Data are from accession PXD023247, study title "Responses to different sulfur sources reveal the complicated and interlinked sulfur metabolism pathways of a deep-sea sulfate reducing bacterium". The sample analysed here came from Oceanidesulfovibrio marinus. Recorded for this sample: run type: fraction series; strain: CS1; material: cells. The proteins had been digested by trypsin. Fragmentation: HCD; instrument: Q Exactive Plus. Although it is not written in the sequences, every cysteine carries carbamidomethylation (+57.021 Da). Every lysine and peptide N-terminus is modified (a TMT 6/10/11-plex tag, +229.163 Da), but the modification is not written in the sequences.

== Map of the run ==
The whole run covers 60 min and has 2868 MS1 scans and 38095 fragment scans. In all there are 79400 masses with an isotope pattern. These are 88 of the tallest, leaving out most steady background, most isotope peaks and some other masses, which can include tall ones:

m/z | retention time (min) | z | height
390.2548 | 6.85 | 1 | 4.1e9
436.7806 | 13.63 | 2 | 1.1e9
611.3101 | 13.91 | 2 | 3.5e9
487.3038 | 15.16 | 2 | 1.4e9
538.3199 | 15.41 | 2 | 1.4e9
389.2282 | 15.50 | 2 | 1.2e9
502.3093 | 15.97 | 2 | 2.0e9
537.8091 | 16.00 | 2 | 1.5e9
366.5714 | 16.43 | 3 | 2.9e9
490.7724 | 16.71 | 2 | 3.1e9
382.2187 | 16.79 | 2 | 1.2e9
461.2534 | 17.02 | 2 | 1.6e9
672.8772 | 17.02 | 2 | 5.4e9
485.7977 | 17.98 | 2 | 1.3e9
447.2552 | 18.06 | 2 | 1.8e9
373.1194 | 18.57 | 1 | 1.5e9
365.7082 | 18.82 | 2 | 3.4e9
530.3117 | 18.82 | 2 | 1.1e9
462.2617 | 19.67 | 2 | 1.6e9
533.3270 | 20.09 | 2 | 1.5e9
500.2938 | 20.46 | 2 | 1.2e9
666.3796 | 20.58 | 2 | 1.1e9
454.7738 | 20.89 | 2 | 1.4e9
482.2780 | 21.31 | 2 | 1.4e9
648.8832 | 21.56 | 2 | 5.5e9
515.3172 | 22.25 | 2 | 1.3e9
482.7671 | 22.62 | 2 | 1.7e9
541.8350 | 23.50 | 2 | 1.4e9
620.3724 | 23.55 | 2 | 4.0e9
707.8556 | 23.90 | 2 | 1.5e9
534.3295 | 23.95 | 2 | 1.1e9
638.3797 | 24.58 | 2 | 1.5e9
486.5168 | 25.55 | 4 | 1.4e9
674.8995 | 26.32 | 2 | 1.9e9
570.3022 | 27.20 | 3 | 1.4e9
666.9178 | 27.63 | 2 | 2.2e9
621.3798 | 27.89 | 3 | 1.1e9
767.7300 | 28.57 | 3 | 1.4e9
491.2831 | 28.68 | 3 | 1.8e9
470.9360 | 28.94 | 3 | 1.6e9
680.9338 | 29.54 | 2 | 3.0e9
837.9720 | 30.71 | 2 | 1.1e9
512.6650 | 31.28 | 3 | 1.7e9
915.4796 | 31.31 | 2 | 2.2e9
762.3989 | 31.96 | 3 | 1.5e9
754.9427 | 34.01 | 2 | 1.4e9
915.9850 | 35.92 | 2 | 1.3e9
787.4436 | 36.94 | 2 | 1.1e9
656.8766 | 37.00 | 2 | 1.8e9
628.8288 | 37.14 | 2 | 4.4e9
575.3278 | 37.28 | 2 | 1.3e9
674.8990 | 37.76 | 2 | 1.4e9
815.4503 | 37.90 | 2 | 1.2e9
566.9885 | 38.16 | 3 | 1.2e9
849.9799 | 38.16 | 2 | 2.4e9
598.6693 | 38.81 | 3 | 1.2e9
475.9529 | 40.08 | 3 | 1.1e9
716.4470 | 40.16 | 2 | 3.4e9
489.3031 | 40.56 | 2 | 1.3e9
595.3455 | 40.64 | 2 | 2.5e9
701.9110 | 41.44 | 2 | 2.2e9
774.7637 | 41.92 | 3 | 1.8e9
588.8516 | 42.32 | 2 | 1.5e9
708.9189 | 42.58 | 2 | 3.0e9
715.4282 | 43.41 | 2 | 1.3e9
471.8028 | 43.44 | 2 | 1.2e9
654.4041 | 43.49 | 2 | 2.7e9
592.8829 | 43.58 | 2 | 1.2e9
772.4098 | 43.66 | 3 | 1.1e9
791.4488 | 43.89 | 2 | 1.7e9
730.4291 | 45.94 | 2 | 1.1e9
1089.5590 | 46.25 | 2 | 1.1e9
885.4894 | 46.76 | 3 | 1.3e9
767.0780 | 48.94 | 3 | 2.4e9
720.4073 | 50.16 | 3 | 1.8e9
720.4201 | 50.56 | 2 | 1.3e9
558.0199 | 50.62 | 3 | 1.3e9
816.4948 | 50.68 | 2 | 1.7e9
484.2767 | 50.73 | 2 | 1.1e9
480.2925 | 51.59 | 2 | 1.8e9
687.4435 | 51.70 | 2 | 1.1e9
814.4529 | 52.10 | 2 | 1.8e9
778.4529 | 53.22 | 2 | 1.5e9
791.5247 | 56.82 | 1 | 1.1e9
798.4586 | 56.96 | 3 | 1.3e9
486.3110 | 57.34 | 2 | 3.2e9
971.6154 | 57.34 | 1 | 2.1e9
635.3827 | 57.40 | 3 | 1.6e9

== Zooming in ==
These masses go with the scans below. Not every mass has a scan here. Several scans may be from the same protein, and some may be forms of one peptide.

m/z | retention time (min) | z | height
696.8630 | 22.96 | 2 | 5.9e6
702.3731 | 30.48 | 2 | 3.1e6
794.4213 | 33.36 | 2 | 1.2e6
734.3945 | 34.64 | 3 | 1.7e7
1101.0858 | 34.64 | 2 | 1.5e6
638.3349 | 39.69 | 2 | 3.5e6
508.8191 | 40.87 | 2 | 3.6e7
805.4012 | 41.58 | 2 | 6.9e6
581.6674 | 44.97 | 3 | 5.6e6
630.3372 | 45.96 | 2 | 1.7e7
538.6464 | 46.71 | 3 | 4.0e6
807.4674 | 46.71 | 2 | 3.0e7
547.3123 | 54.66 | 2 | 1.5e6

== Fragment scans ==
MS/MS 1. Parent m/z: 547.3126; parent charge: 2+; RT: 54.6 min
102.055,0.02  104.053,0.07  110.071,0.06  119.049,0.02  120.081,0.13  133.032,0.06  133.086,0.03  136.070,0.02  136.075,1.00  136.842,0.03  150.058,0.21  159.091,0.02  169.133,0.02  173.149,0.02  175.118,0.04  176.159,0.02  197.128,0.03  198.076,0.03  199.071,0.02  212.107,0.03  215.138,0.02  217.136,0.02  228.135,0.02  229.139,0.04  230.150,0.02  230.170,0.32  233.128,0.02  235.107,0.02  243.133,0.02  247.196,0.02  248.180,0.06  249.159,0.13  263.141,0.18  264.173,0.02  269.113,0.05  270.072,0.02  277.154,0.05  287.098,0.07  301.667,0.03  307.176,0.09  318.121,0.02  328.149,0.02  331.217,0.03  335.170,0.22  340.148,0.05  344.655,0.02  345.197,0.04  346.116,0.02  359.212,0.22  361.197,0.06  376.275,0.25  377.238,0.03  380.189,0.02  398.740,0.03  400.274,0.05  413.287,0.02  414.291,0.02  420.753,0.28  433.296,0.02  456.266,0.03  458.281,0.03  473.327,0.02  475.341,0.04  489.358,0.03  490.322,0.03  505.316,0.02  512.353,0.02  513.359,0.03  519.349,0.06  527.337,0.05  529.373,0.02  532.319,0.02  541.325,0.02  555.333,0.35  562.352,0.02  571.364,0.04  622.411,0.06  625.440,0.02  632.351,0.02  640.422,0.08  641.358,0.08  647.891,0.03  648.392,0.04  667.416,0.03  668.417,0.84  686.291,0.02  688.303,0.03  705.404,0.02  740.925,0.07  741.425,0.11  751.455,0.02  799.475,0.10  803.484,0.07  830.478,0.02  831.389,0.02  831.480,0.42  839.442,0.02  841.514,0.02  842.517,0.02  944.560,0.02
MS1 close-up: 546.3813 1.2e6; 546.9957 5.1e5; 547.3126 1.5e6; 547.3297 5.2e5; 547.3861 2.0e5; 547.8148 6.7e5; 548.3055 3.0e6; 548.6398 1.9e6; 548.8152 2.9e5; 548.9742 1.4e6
Likeliest peptide: EPVIYLM (highly likely)
Source protein: CTP synthase (pyrG, A0A6P1ZC07)
Explained peaks: 150.058 = y1, 263.141 = y2, 359.212 = b1, 456.266 = b2, 555.333 = b3, 668.417 = b4, 831.480 = b5, 944.560 = b6, 331.217 = a1, 527.337 = a3, 640.422 = a4, 803.484 = a5, 169.133 = internal-PV-CO, 197.128 = internal-PV, 249.159 = internal-IY-CO, 277.154 = internal-IY, 102.055 = E immonium, 104.053 = M immonium, 136.075 = Y immonium, 230.170 = whole tag

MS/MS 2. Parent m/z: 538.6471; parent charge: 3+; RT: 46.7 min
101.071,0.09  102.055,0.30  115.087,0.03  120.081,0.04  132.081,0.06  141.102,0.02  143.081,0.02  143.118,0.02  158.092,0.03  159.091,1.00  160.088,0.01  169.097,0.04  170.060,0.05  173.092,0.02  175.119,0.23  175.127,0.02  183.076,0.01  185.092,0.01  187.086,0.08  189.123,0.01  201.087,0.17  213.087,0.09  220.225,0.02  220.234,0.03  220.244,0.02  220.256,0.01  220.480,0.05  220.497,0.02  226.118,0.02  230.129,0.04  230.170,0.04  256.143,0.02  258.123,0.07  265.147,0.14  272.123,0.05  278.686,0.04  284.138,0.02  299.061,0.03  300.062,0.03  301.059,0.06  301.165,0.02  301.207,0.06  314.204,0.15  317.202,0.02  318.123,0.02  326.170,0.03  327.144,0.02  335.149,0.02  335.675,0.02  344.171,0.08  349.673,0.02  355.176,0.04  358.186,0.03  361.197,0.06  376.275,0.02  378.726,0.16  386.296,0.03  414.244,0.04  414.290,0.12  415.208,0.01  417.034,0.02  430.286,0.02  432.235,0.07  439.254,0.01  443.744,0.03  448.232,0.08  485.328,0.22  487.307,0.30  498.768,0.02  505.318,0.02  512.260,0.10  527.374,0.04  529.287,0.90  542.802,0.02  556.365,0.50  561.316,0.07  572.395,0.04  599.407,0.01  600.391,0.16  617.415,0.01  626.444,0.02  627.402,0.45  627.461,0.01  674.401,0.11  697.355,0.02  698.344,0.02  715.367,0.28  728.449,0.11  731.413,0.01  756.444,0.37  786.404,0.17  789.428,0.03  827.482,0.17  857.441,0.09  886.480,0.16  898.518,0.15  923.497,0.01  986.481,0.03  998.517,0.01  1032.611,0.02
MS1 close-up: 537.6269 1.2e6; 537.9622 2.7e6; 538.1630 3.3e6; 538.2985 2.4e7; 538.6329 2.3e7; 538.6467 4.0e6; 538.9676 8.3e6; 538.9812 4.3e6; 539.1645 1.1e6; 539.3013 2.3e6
Likeliest peptide: SIGIQPDIILCR (almost certain)
Source protein: CTP synthase (pyrG, A0A6P1ZC07)
Explained peaks: 175.119 = y1, 335.149 = y2, 448.232 = y3, 561.316 = y4, 674.401 = y5, 789.428 = y6, 886.480 = y7, 443.744 = y7++, 317.202 = b1, 430.286 = b2, 487.307 = b3, 600.391 = b4, 728.449 = b5, 158.092 = y1-NH3, 318.123 = y2-NH3, 498.768 = y8-H2O++, 923.497 = b7-NH3, 572.395 = a4, 101.071 = Q immonium, 230.170 = whole tag
Probably mixed in: AIAAAEAAWPAWR, 3+, precursor 538.30. Ions: 361.197 = y2, 414.290 = b2, 432.235 = y3, 485.328 = b3, 529.287 = y4, 556.365 = b4, 627.402 = b5, 715.367 = y5, 756.444 = b6, 786.404 = y6, 827.482 = b7, 857.441 = y7, 898.518 = b8, 986.481 = y8

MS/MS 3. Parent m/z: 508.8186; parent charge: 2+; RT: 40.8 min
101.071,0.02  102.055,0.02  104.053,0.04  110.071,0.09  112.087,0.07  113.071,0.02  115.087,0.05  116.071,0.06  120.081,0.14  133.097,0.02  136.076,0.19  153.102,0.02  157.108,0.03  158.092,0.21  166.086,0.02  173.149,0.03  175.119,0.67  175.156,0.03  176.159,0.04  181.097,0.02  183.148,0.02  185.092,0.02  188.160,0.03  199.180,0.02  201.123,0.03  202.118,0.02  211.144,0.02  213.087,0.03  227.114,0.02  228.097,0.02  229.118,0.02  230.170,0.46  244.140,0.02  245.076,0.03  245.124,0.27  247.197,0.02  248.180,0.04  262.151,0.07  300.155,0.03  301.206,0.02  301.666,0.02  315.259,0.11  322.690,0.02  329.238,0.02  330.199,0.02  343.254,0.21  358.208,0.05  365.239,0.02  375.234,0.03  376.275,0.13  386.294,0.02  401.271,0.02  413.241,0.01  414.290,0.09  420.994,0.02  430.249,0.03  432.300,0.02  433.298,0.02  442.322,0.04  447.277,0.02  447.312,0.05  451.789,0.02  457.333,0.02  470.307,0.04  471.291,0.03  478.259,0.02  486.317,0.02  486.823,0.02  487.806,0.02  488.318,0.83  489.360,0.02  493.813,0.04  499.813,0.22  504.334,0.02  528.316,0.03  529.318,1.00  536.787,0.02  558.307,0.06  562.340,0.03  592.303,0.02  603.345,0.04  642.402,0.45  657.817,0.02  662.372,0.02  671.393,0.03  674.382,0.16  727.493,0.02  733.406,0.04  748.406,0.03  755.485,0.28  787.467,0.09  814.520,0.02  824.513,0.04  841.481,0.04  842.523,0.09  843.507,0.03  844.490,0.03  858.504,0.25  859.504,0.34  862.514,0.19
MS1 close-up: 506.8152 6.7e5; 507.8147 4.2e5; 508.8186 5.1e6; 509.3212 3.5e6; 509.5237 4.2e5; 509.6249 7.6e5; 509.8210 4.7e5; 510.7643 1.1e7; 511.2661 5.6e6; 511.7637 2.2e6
Likeliest peptide: LADLLSR (almost certain)
Source protein: histidine kinase (E8L03_20640, A0ABX6NNA0)
Explained peaks: 175.119 = y1, 262.151 = y2, 375.234 = y3, 488.318 = y4, 603.345 = y5, 674.382 = y6, 343.254 = b1, 414.290 = b2, 529.318 = b3, 642.402 = b4, 755.485 = b5, 842.523 = b6, 157.108 = y1-H2O, 158.092 = y1-NH3, 244.140 = y2-H2O, 245.124 = y2-NH3, 358.208 = y3-NH3, 470.307 = y4-H2O, 471.291 = y4-NH3, 824.513 = b6-H2O, 315.259 = a1, 386.294 = a2, 727.493 = a5, 814.520 = a6, 499.813 = parent-H2O++, 201.123 = internal-LS, 229.118 = internal-DL, 300.155 = internal-ADL, 413.241 = internal-ADLL, 112.087 = R-NH3 immonium, 230.170 = whole tag

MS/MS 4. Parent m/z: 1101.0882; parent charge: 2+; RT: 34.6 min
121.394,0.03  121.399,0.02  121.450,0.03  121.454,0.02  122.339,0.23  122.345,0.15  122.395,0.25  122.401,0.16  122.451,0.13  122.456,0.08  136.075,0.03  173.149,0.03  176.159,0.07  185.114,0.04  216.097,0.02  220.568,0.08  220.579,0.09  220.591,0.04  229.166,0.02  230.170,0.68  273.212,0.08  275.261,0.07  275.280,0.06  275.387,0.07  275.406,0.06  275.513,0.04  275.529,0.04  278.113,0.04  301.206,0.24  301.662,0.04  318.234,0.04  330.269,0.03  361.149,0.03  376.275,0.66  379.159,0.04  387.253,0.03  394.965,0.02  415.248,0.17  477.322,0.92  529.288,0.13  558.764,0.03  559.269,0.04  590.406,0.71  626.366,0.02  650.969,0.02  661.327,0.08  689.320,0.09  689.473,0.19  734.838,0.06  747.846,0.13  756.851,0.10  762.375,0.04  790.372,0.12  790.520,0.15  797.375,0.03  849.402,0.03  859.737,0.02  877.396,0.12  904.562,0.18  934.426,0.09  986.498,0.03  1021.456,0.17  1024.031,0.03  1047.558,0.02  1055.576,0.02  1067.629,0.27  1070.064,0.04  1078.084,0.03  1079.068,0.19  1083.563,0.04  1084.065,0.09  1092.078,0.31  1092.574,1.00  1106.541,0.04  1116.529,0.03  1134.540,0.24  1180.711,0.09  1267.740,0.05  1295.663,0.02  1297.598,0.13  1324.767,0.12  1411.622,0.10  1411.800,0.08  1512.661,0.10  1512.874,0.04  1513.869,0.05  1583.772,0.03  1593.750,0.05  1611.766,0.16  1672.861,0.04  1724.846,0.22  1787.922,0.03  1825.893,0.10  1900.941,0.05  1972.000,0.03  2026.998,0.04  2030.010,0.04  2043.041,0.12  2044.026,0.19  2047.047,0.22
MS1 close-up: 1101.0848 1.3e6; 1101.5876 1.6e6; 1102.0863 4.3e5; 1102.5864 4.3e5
Likeliest peptide: ANNCTSGSIYNTVITK (almost certain)
Source protein: CTP synthase (pyrG, A0A6P1ZC07)
Explained peaks: 376.275 = y1, 477.322 = y2, 590.406 = y3, 689.473 = y4, 790.520 = y5, 904.562 = y6, 1067.629 = y7, 1180.711 = y8, 1267.740 = y9, 1324.767 = y10, 1411.800 = y11, 1672.861 = y13, 1900.941 = y15, 301.206 = b1, 415.248 = b2, 529.288 = b3, 689.320 = b4, 790.372 = b5, 877.396 = b6, 934.426 = b7, 1021.456 = b8, 1134.540 = b9, 1297.598 = b10, 1611.766 = b13, 1724.846 = b14, 1825.893 = b15, 1116.529 = b9-H2O, 1593.750 = b13-H2O, 273.212 = a1, 387.253 = a2, 661.327 = a4, 762.375 = a5, 849.402 = a6, 1106.541 = a9, 1583.772 = a13, 1092.078 = parent-H2O++, 1092.574 = parent-NH3++, 216.097 = internal-NT, 278.113 = internal-YN, 361.149 = internal-YNT-H2O, 379.159 = internal-YNT, 136.075 = Y immonium, 230.170 = whole tag

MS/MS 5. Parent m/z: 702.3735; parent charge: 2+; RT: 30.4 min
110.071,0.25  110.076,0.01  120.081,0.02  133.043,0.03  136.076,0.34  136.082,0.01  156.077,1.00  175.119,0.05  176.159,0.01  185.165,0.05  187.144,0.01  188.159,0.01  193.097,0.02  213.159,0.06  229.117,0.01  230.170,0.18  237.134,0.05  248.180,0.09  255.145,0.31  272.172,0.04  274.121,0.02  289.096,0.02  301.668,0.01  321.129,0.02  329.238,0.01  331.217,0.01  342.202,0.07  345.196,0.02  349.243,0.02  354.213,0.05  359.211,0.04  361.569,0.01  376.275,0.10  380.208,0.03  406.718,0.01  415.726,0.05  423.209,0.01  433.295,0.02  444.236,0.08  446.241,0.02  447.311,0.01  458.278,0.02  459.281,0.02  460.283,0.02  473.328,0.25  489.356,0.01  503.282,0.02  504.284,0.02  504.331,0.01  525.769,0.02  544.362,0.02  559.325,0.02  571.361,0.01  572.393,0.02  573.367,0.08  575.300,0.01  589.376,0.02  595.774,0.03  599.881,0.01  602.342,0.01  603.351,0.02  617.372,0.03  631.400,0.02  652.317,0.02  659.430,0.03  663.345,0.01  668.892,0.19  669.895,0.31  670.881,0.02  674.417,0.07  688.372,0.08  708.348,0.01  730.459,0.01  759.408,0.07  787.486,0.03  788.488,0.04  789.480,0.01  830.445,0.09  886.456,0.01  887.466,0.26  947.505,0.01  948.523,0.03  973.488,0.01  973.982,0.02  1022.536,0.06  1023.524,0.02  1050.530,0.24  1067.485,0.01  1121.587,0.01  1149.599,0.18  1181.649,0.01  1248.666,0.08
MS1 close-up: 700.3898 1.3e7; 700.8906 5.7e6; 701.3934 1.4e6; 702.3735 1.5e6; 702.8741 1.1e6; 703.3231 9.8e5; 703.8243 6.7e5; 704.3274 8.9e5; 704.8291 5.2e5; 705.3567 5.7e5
Likeliest peptide: ESLEAAGYVVH (almost certain)
Source protein: histidine kinase (E8L03_20640, A0ABX6NNA0)
Explained peaks: 156.077 = y1, 255.145 = y2, 354.213 = y3, 423.209 = y8++, 359.211 = b1, 446.241 = b2, 559.325 = b3, 688.372 = b4, 759.408 = b5, 830.445 = b6, 887.466 = b7, 1050.530 = b8, 1149.599 = b9, 1248.666 = b10, 237.134 = y2-H2O, 331.217 = a1, 1022.536 = a8, 110.071 = H immonium, 136.076 = Y immonium, 230.170 = whole tag

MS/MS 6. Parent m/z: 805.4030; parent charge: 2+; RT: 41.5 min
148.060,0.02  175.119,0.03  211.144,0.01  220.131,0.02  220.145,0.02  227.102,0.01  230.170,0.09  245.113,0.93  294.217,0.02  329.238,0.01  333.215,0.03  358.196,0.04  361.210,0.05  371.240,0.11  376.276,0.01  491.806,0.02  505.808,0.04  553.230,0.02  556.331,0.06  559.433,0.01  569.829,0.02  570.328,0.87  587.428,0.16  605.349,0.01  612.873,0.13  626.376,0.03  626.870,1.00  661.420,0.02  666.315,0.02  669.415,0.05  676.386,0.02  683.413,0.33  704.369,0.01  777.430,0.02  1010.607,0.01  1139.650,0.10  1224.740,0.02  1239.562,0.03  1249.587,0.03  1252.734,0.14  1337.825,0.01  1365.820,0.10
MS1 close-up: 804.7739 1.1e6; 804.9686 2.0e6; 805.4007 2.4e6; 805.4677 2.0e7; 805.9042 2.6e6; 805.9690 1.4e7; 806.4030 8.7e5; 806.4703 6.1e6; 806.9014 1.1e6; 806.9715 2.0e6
Likeliest peptide: not identified

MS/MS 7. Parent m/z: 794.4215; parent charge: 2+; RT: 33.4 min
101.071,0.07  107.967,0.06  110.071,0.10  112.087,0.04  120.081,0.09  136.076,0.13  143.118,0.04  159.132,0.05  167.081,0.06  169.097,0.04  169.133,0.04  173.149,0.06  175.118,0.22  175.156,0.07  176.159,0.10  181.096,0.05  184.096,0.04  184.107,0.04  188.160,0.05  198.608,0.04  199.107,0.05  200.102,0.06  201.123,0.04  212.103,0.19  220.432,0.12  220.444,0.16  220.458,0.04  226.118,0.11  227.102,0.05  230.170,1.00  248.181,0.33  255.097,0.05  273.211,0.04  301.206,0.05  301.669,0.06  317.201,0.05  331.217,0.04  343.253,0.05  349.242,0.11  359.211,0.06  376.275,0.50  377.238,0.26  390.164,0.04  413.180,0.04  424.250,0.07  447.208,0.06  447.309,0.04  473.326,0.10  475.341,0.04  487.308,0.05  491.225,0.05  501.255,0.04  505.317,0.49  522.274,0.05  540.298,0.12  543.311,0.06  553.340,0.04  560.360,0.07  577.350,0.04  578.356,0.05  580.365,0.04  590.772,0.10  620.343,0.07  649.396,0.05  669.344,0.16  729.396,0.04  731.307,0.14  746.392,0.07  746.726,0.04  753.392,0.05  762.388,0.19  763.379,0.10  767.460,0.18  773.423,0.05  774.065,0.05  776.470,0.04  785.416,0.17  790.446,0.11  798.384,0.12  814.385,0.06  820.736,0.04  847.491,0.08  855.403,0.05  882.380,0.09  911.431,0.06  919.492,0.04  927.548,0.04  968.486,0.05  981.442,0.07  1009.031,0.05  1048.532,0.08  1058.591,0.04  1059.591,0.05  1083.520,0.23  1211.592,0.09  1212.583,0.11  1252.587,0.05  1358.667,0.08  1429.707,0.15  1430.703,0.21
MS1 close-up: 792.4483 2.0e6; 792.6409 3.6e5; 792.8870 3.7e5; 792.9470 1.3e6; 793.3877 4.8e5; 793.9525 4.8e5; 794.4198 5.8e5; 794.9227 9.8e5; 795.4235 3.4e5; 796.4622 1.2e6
Likeliest peptide: FYEEGIDQ(deam)K (almost certain)
Source protein: CTP synthase (pyrG, A0A6P1ZC07)
Explained peaks: 376.275 = y1, 505.317 = y2, 620.343 = y3, 790.446 = y5, 919.492 = y6, 1048.532 = y7, 1211.592 = y8, 377.238 = b1, 540.298 = b2, 669.344 = b3, 798.384 = b4, 855.403 = b5, 968.486 = b6, 1083.520 = b7, 487.308 = y2-H2O, 773.423 = y5-NH3, 349.242 = a1, 785.416 = parent-H2O++, 120.081 = F immonium, 136.076 = Y immonium, 230.170 = whole tag

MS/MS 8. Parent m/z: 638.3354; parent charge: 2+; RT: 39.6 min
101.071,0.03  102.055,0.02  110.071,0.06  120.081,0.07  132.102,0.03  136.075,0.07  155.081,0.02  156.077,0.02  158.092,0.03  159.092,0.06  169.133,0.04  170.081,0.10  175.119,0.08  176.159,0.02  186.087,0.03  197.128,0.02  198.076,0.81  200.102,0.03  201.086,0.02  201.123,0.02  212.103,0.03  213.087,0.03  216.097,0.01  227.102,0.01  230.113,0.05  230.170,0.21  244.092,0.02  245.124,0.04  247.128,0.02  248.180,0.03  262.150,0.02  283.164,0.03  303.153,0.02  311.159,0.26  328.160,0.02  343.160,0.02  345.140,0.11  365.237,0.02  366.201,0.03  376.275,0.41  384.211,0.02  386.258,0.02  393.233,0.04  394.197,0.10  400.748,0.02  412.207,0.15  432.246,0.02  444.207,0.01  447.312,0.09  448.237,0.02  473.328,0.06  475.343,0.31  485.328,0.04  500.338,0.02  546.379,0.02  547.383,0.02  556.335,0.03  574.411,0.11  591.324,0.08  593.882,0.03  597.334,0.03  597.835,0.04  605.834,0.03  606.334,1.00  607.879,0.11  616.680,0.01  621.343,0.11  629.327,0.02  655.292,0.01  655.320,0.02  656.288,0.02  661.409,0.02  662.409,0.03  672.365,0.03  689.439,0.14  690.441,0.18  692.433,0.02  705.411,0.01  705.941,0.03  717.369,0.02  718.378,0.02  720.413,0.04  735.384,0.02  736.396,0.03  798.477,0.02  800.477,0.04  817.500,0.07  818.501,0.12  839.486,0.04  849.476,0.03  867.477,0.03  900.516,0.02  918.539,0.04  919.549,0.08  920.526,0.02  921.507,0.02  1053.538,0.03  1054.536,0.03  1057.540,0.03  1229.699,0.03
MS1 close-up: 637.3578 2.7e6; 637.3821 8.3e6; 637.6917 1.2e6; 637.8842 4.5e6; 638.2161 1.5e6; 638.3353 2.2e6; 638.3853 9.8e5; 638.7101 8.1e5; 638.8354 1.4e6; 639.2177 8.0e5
Likeliest peptide: YLDVFM(ox)SR (highly likely)
Source protein: CTP synthase (pyrG, A0A6P1ZC07)
Explained peaks: 175.119 = y1, 262.150 = y2, 655.320 = y5, 328.160 = y5++, 393.233 = b1, 621.343 = b3, 720.413 = b4, 867.477 = b5, 158.092 = y1-NH3, 245.124 = y2-NH3, 591.324 = y5-CH4SO, 849.476 = b5-H2O, 365.237 = a1, 839.486 = a5, 606.334 = parent-CH4SO++, 629.327 = parent-H2O++, 120.081 = F immonium, 136.075 = Y immonium, 230.170 = whole tag

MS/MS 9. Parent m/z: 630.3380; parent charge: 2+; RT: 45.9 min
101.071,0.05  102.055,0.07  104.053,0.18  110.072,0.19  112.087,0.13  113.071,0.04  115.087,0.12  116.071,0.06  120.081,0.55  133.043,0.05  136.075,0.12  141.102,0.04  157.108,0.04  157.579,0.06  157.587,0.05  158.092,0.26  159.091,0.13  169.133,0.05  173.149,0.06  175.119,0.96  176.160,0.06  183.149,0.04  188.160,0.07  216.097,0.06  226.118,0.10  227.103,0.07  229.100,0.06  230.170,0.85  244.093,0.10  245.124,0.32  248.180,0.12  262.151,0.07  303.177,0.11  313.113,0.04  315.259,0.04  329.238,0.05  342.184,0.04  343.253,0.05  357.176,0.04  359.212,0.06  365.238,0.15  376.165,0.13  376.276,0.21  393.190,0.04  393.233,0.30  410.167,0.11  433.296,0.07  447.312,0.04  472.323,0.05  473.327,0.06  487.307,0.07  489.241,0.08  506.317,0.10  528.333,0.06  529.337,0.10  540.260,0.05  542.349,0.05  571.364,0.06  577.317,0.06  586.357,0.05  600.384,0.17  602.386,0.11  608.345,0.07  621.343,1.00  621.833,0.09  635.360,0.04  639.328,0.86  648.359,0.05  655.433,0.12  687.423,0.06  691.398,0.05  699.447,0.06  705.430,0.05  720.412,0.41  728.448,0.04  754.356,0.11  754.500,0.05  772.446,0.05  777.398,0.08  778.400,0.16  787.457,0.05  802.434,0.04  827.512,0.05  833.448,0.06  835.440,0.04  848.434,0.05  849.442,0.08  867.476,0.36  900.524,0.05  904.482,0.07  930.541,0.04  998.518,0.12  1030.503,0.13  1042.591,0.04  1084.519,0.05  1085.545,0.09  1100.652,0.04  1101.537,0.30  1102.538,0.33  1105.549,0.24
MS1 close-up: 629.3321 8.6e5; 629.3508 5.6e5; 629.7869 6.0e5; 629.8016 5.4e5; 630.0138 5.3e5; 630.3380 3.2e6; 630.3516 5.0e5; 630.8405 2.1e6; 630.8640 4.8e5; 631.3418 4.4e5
Against scan 8, this peptide measures about 15.99 Da lighter. Shared peaks include that scan's b1, b3, b4, b5, y1 and y2. Moved by the same mass: that scan's y5 to 639.328.
Likeliest peptide: YLDVFMSR (almost certain)
Source protein: CTP synthase (pyrG, A0A6P1ZC07)
Explained peaks: 175.119 = y1, 262.151 = y2, 393.190 = y3, 540.260 = y4, 639.328 = y5, 754.356 = y6, 393.233 = b1, 506.317 = b2, 621.343 = b3, 720.412 = b4, 867.476 = b5, 998.518 = b6, 1085.545 = b7, 157.108 = y1-H2O, 158.092 = y1-NH3, 245.124 = y2-NH3, 376.165 = y3-NH3, 365.238 = a1, 104.053 = M immonium, 112.087 = R-NH3 immonium, 120.081 = F immonium, 136.075 = Y immonium, 230.170 = whole tag

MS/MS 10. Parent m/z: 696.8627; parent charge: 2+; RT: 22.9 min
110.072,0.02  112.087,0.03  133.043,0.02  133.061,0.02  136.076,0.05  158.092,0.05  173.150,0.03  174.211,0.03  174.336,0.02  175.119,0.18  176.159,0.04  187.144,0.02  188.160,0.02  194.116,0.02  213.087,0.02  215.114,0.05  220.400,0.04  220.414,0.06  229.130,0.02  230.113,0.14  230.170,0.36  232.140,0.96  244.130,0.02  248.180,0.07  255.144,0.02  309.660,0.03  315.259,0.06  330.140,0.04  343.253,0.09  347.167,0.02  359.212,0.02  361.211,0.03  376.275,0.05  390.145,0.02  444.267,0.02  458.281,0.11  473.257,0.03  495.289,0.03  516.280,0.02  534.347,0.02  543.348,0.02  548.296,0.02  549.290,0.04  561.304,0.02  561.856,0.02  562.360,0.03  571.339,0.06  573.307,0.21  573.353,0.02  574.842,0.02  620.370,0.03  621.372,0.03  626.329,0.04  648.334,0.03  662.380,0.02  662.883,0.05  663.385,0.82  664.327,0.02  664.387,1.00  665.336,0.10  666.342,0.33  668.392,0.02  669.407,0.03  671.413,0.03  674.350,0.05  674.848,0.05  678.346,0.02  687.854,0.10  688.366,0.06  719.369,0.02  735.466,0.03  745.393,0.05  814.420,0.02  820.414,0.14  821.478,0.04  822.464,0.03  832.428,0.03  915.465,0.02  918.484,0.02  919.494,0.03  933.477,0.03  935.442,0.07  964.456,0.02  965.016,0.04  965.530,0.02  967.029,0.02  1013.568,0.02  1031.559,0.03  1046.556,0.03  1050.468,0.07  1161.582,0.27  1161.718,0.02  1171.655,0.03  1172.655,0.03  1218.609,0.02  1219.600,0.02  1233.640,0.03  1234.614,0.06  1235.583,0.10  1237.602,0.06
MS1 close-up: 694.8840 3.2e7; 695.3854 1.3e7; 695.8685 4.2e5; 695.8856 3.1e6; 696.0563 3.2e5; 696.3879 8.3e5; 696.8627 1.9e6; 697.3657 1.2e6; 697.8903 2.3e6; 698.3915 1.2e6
Likeliest peptide: IDDTASTLDGR (almost certain)
Source protein: histidine kinase (E8L03_20640, A0ABX6NNA0)
Explained peaks: 175.119 = y1, 232.140 = y2, 347.167 = y3, 561.304 = y5, 648.334 = y6, 719.369 = y7, 820.414 = y8, 935.442 = y9, 1050.468 = y10, 343.253 = b1, 458.281 = b2, 573.307 = b3, 674.350 = b4, 745.393 = b5, 832.428 = b6, 933.477 = b7, 1046.556 = b8, 1161.582 = b9, 1218.609 = b10, 158.092 = y1-NH3, 215.114 = y2-NH3, 330.140 = y3-NH3, 814.420 = b6-H2O, 915.465 = b7-H2O, 315.259 = a1, 687.854 = parent-H2O++, 112.087 = R-NH3 immonium, 230.170 = whole tag

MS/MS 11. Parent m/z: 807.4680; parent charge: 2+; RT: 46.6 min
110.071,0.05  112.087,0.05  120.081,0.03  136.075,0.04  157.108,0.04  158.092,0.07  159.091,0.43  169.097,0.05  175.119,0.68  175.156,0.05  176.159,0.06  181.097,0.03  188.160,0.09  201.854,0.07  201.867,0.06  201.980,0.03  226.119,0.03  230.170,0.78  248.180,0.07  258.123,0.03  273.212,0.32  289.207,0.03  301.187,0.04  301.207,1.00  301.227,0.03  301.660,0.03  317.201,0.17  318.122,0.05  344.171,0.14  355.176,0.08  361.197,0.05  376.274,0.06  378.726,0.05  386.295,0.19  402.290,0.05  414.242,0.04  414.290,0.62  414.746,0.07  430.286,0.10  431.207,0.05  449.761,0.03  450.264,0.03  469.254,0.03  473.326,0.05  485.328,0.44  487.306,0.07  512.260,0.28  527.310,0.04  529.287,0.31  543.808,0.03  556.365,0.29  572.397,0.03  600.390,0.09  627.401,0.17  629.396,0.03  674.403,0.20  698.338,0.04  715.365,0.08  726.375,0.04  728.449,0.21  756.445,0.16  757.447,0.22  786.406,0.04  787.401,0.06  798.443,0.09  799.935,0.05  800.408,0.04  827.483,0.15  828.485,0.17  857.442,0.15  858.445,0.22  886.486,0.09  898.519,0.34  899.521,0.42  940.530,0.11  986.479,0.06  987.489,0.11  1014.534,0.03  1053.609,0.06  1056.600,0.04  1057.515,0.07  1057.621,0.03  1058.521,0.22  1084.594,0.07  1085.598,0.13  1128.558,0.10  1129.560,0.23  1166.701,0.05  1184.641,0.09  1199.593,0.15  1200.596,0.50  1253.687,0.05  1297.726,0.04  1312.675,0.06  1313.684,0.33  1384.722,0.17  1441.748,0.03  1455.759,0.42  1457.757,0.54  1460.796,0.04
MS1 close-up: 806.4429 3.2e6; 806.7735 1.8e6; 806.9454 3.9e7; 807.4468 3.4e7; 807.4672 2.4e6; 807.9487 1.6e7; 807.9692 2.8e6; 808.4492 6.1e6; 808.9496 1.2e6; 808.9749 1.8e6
Same neutral mass as scan 2, in a different charge state and at about the same time. Shared peaks include that scan's b1, b2, b3, b4, b5, y1, y5 and y7.
Likeliest peptide: SIGIQPDIILCR (almost certain)
Source protein: CTP synthase (pyrG, A0A6P1ZC07)
Explained peaks: 175.119 = y1, 674.403 = y5, 886.486 = y7, 1014.534 = y8, 1184.641 = y10, 1297.726 = y11, 317.201 = b1, 430.286 = b2, 487.306 = b3, 600.390 = b4, 728.449 = b5, 940.530 = b7, 1053.609 = b8, 1166.701 = b9, 157.108 = y1-H2O, 158.092 = y1-NH3, 318.122 = y2-NH3, 431.207 = y3-NH3, 289.207 = a1, 402.290 = a2, 572.397 = a4, 112.087 = R-NH3 immonium, 230.170 = whole tag

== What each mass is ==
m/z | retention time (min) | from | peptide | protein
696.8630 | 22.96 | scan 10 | IDDTASTLDGR | histidine kinase (A0ABX6NNA0)
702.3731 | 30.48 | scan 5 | ESLEAAGYVVH | histidine kinase (A0ABX6NNA0)
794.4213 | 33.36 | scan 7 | FYEEGIDQ(deam)K | pyrG
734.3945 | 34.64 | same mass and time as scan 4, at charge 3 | ANNCTSGSIYNTVITK | pyrG
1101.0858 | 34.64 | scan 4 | ANNCTSGSIYNTVITK | pyrG
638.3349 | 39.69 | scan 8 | YLDVFM(ox)SR | pyrG
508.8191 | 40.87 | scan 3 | LADLLSR | histidine kinase (A0ABX6NNA0)
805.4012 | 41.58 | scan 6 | unknown | -
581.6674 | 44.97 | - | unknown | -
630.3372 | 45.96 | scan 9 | YLDVFMSR | pyrG
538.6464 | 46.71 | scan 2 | SIGIQPDIILCR | pyrG
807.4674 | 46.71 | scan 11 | SIGIQPDIILCR | pyrG
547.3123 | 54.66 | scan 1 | EPVIYLM | pyrG

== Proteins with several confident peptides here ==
- Scans 1, 2, 4, 7, 8, 9 and 11: 5 peptides of CTP synthase (pyrG, A0A6P1ZC07). These scans cover residues 79-102, 201-212, 252-260 and 411-417 of its 543 residues.
- Scans 3, 5 and 10: 3 peptides of histidine kinase (E8L03_20640, A0ABX6NNA0). These scans cover residues 241-247, 380-390 and 791-801 of its 896 residues.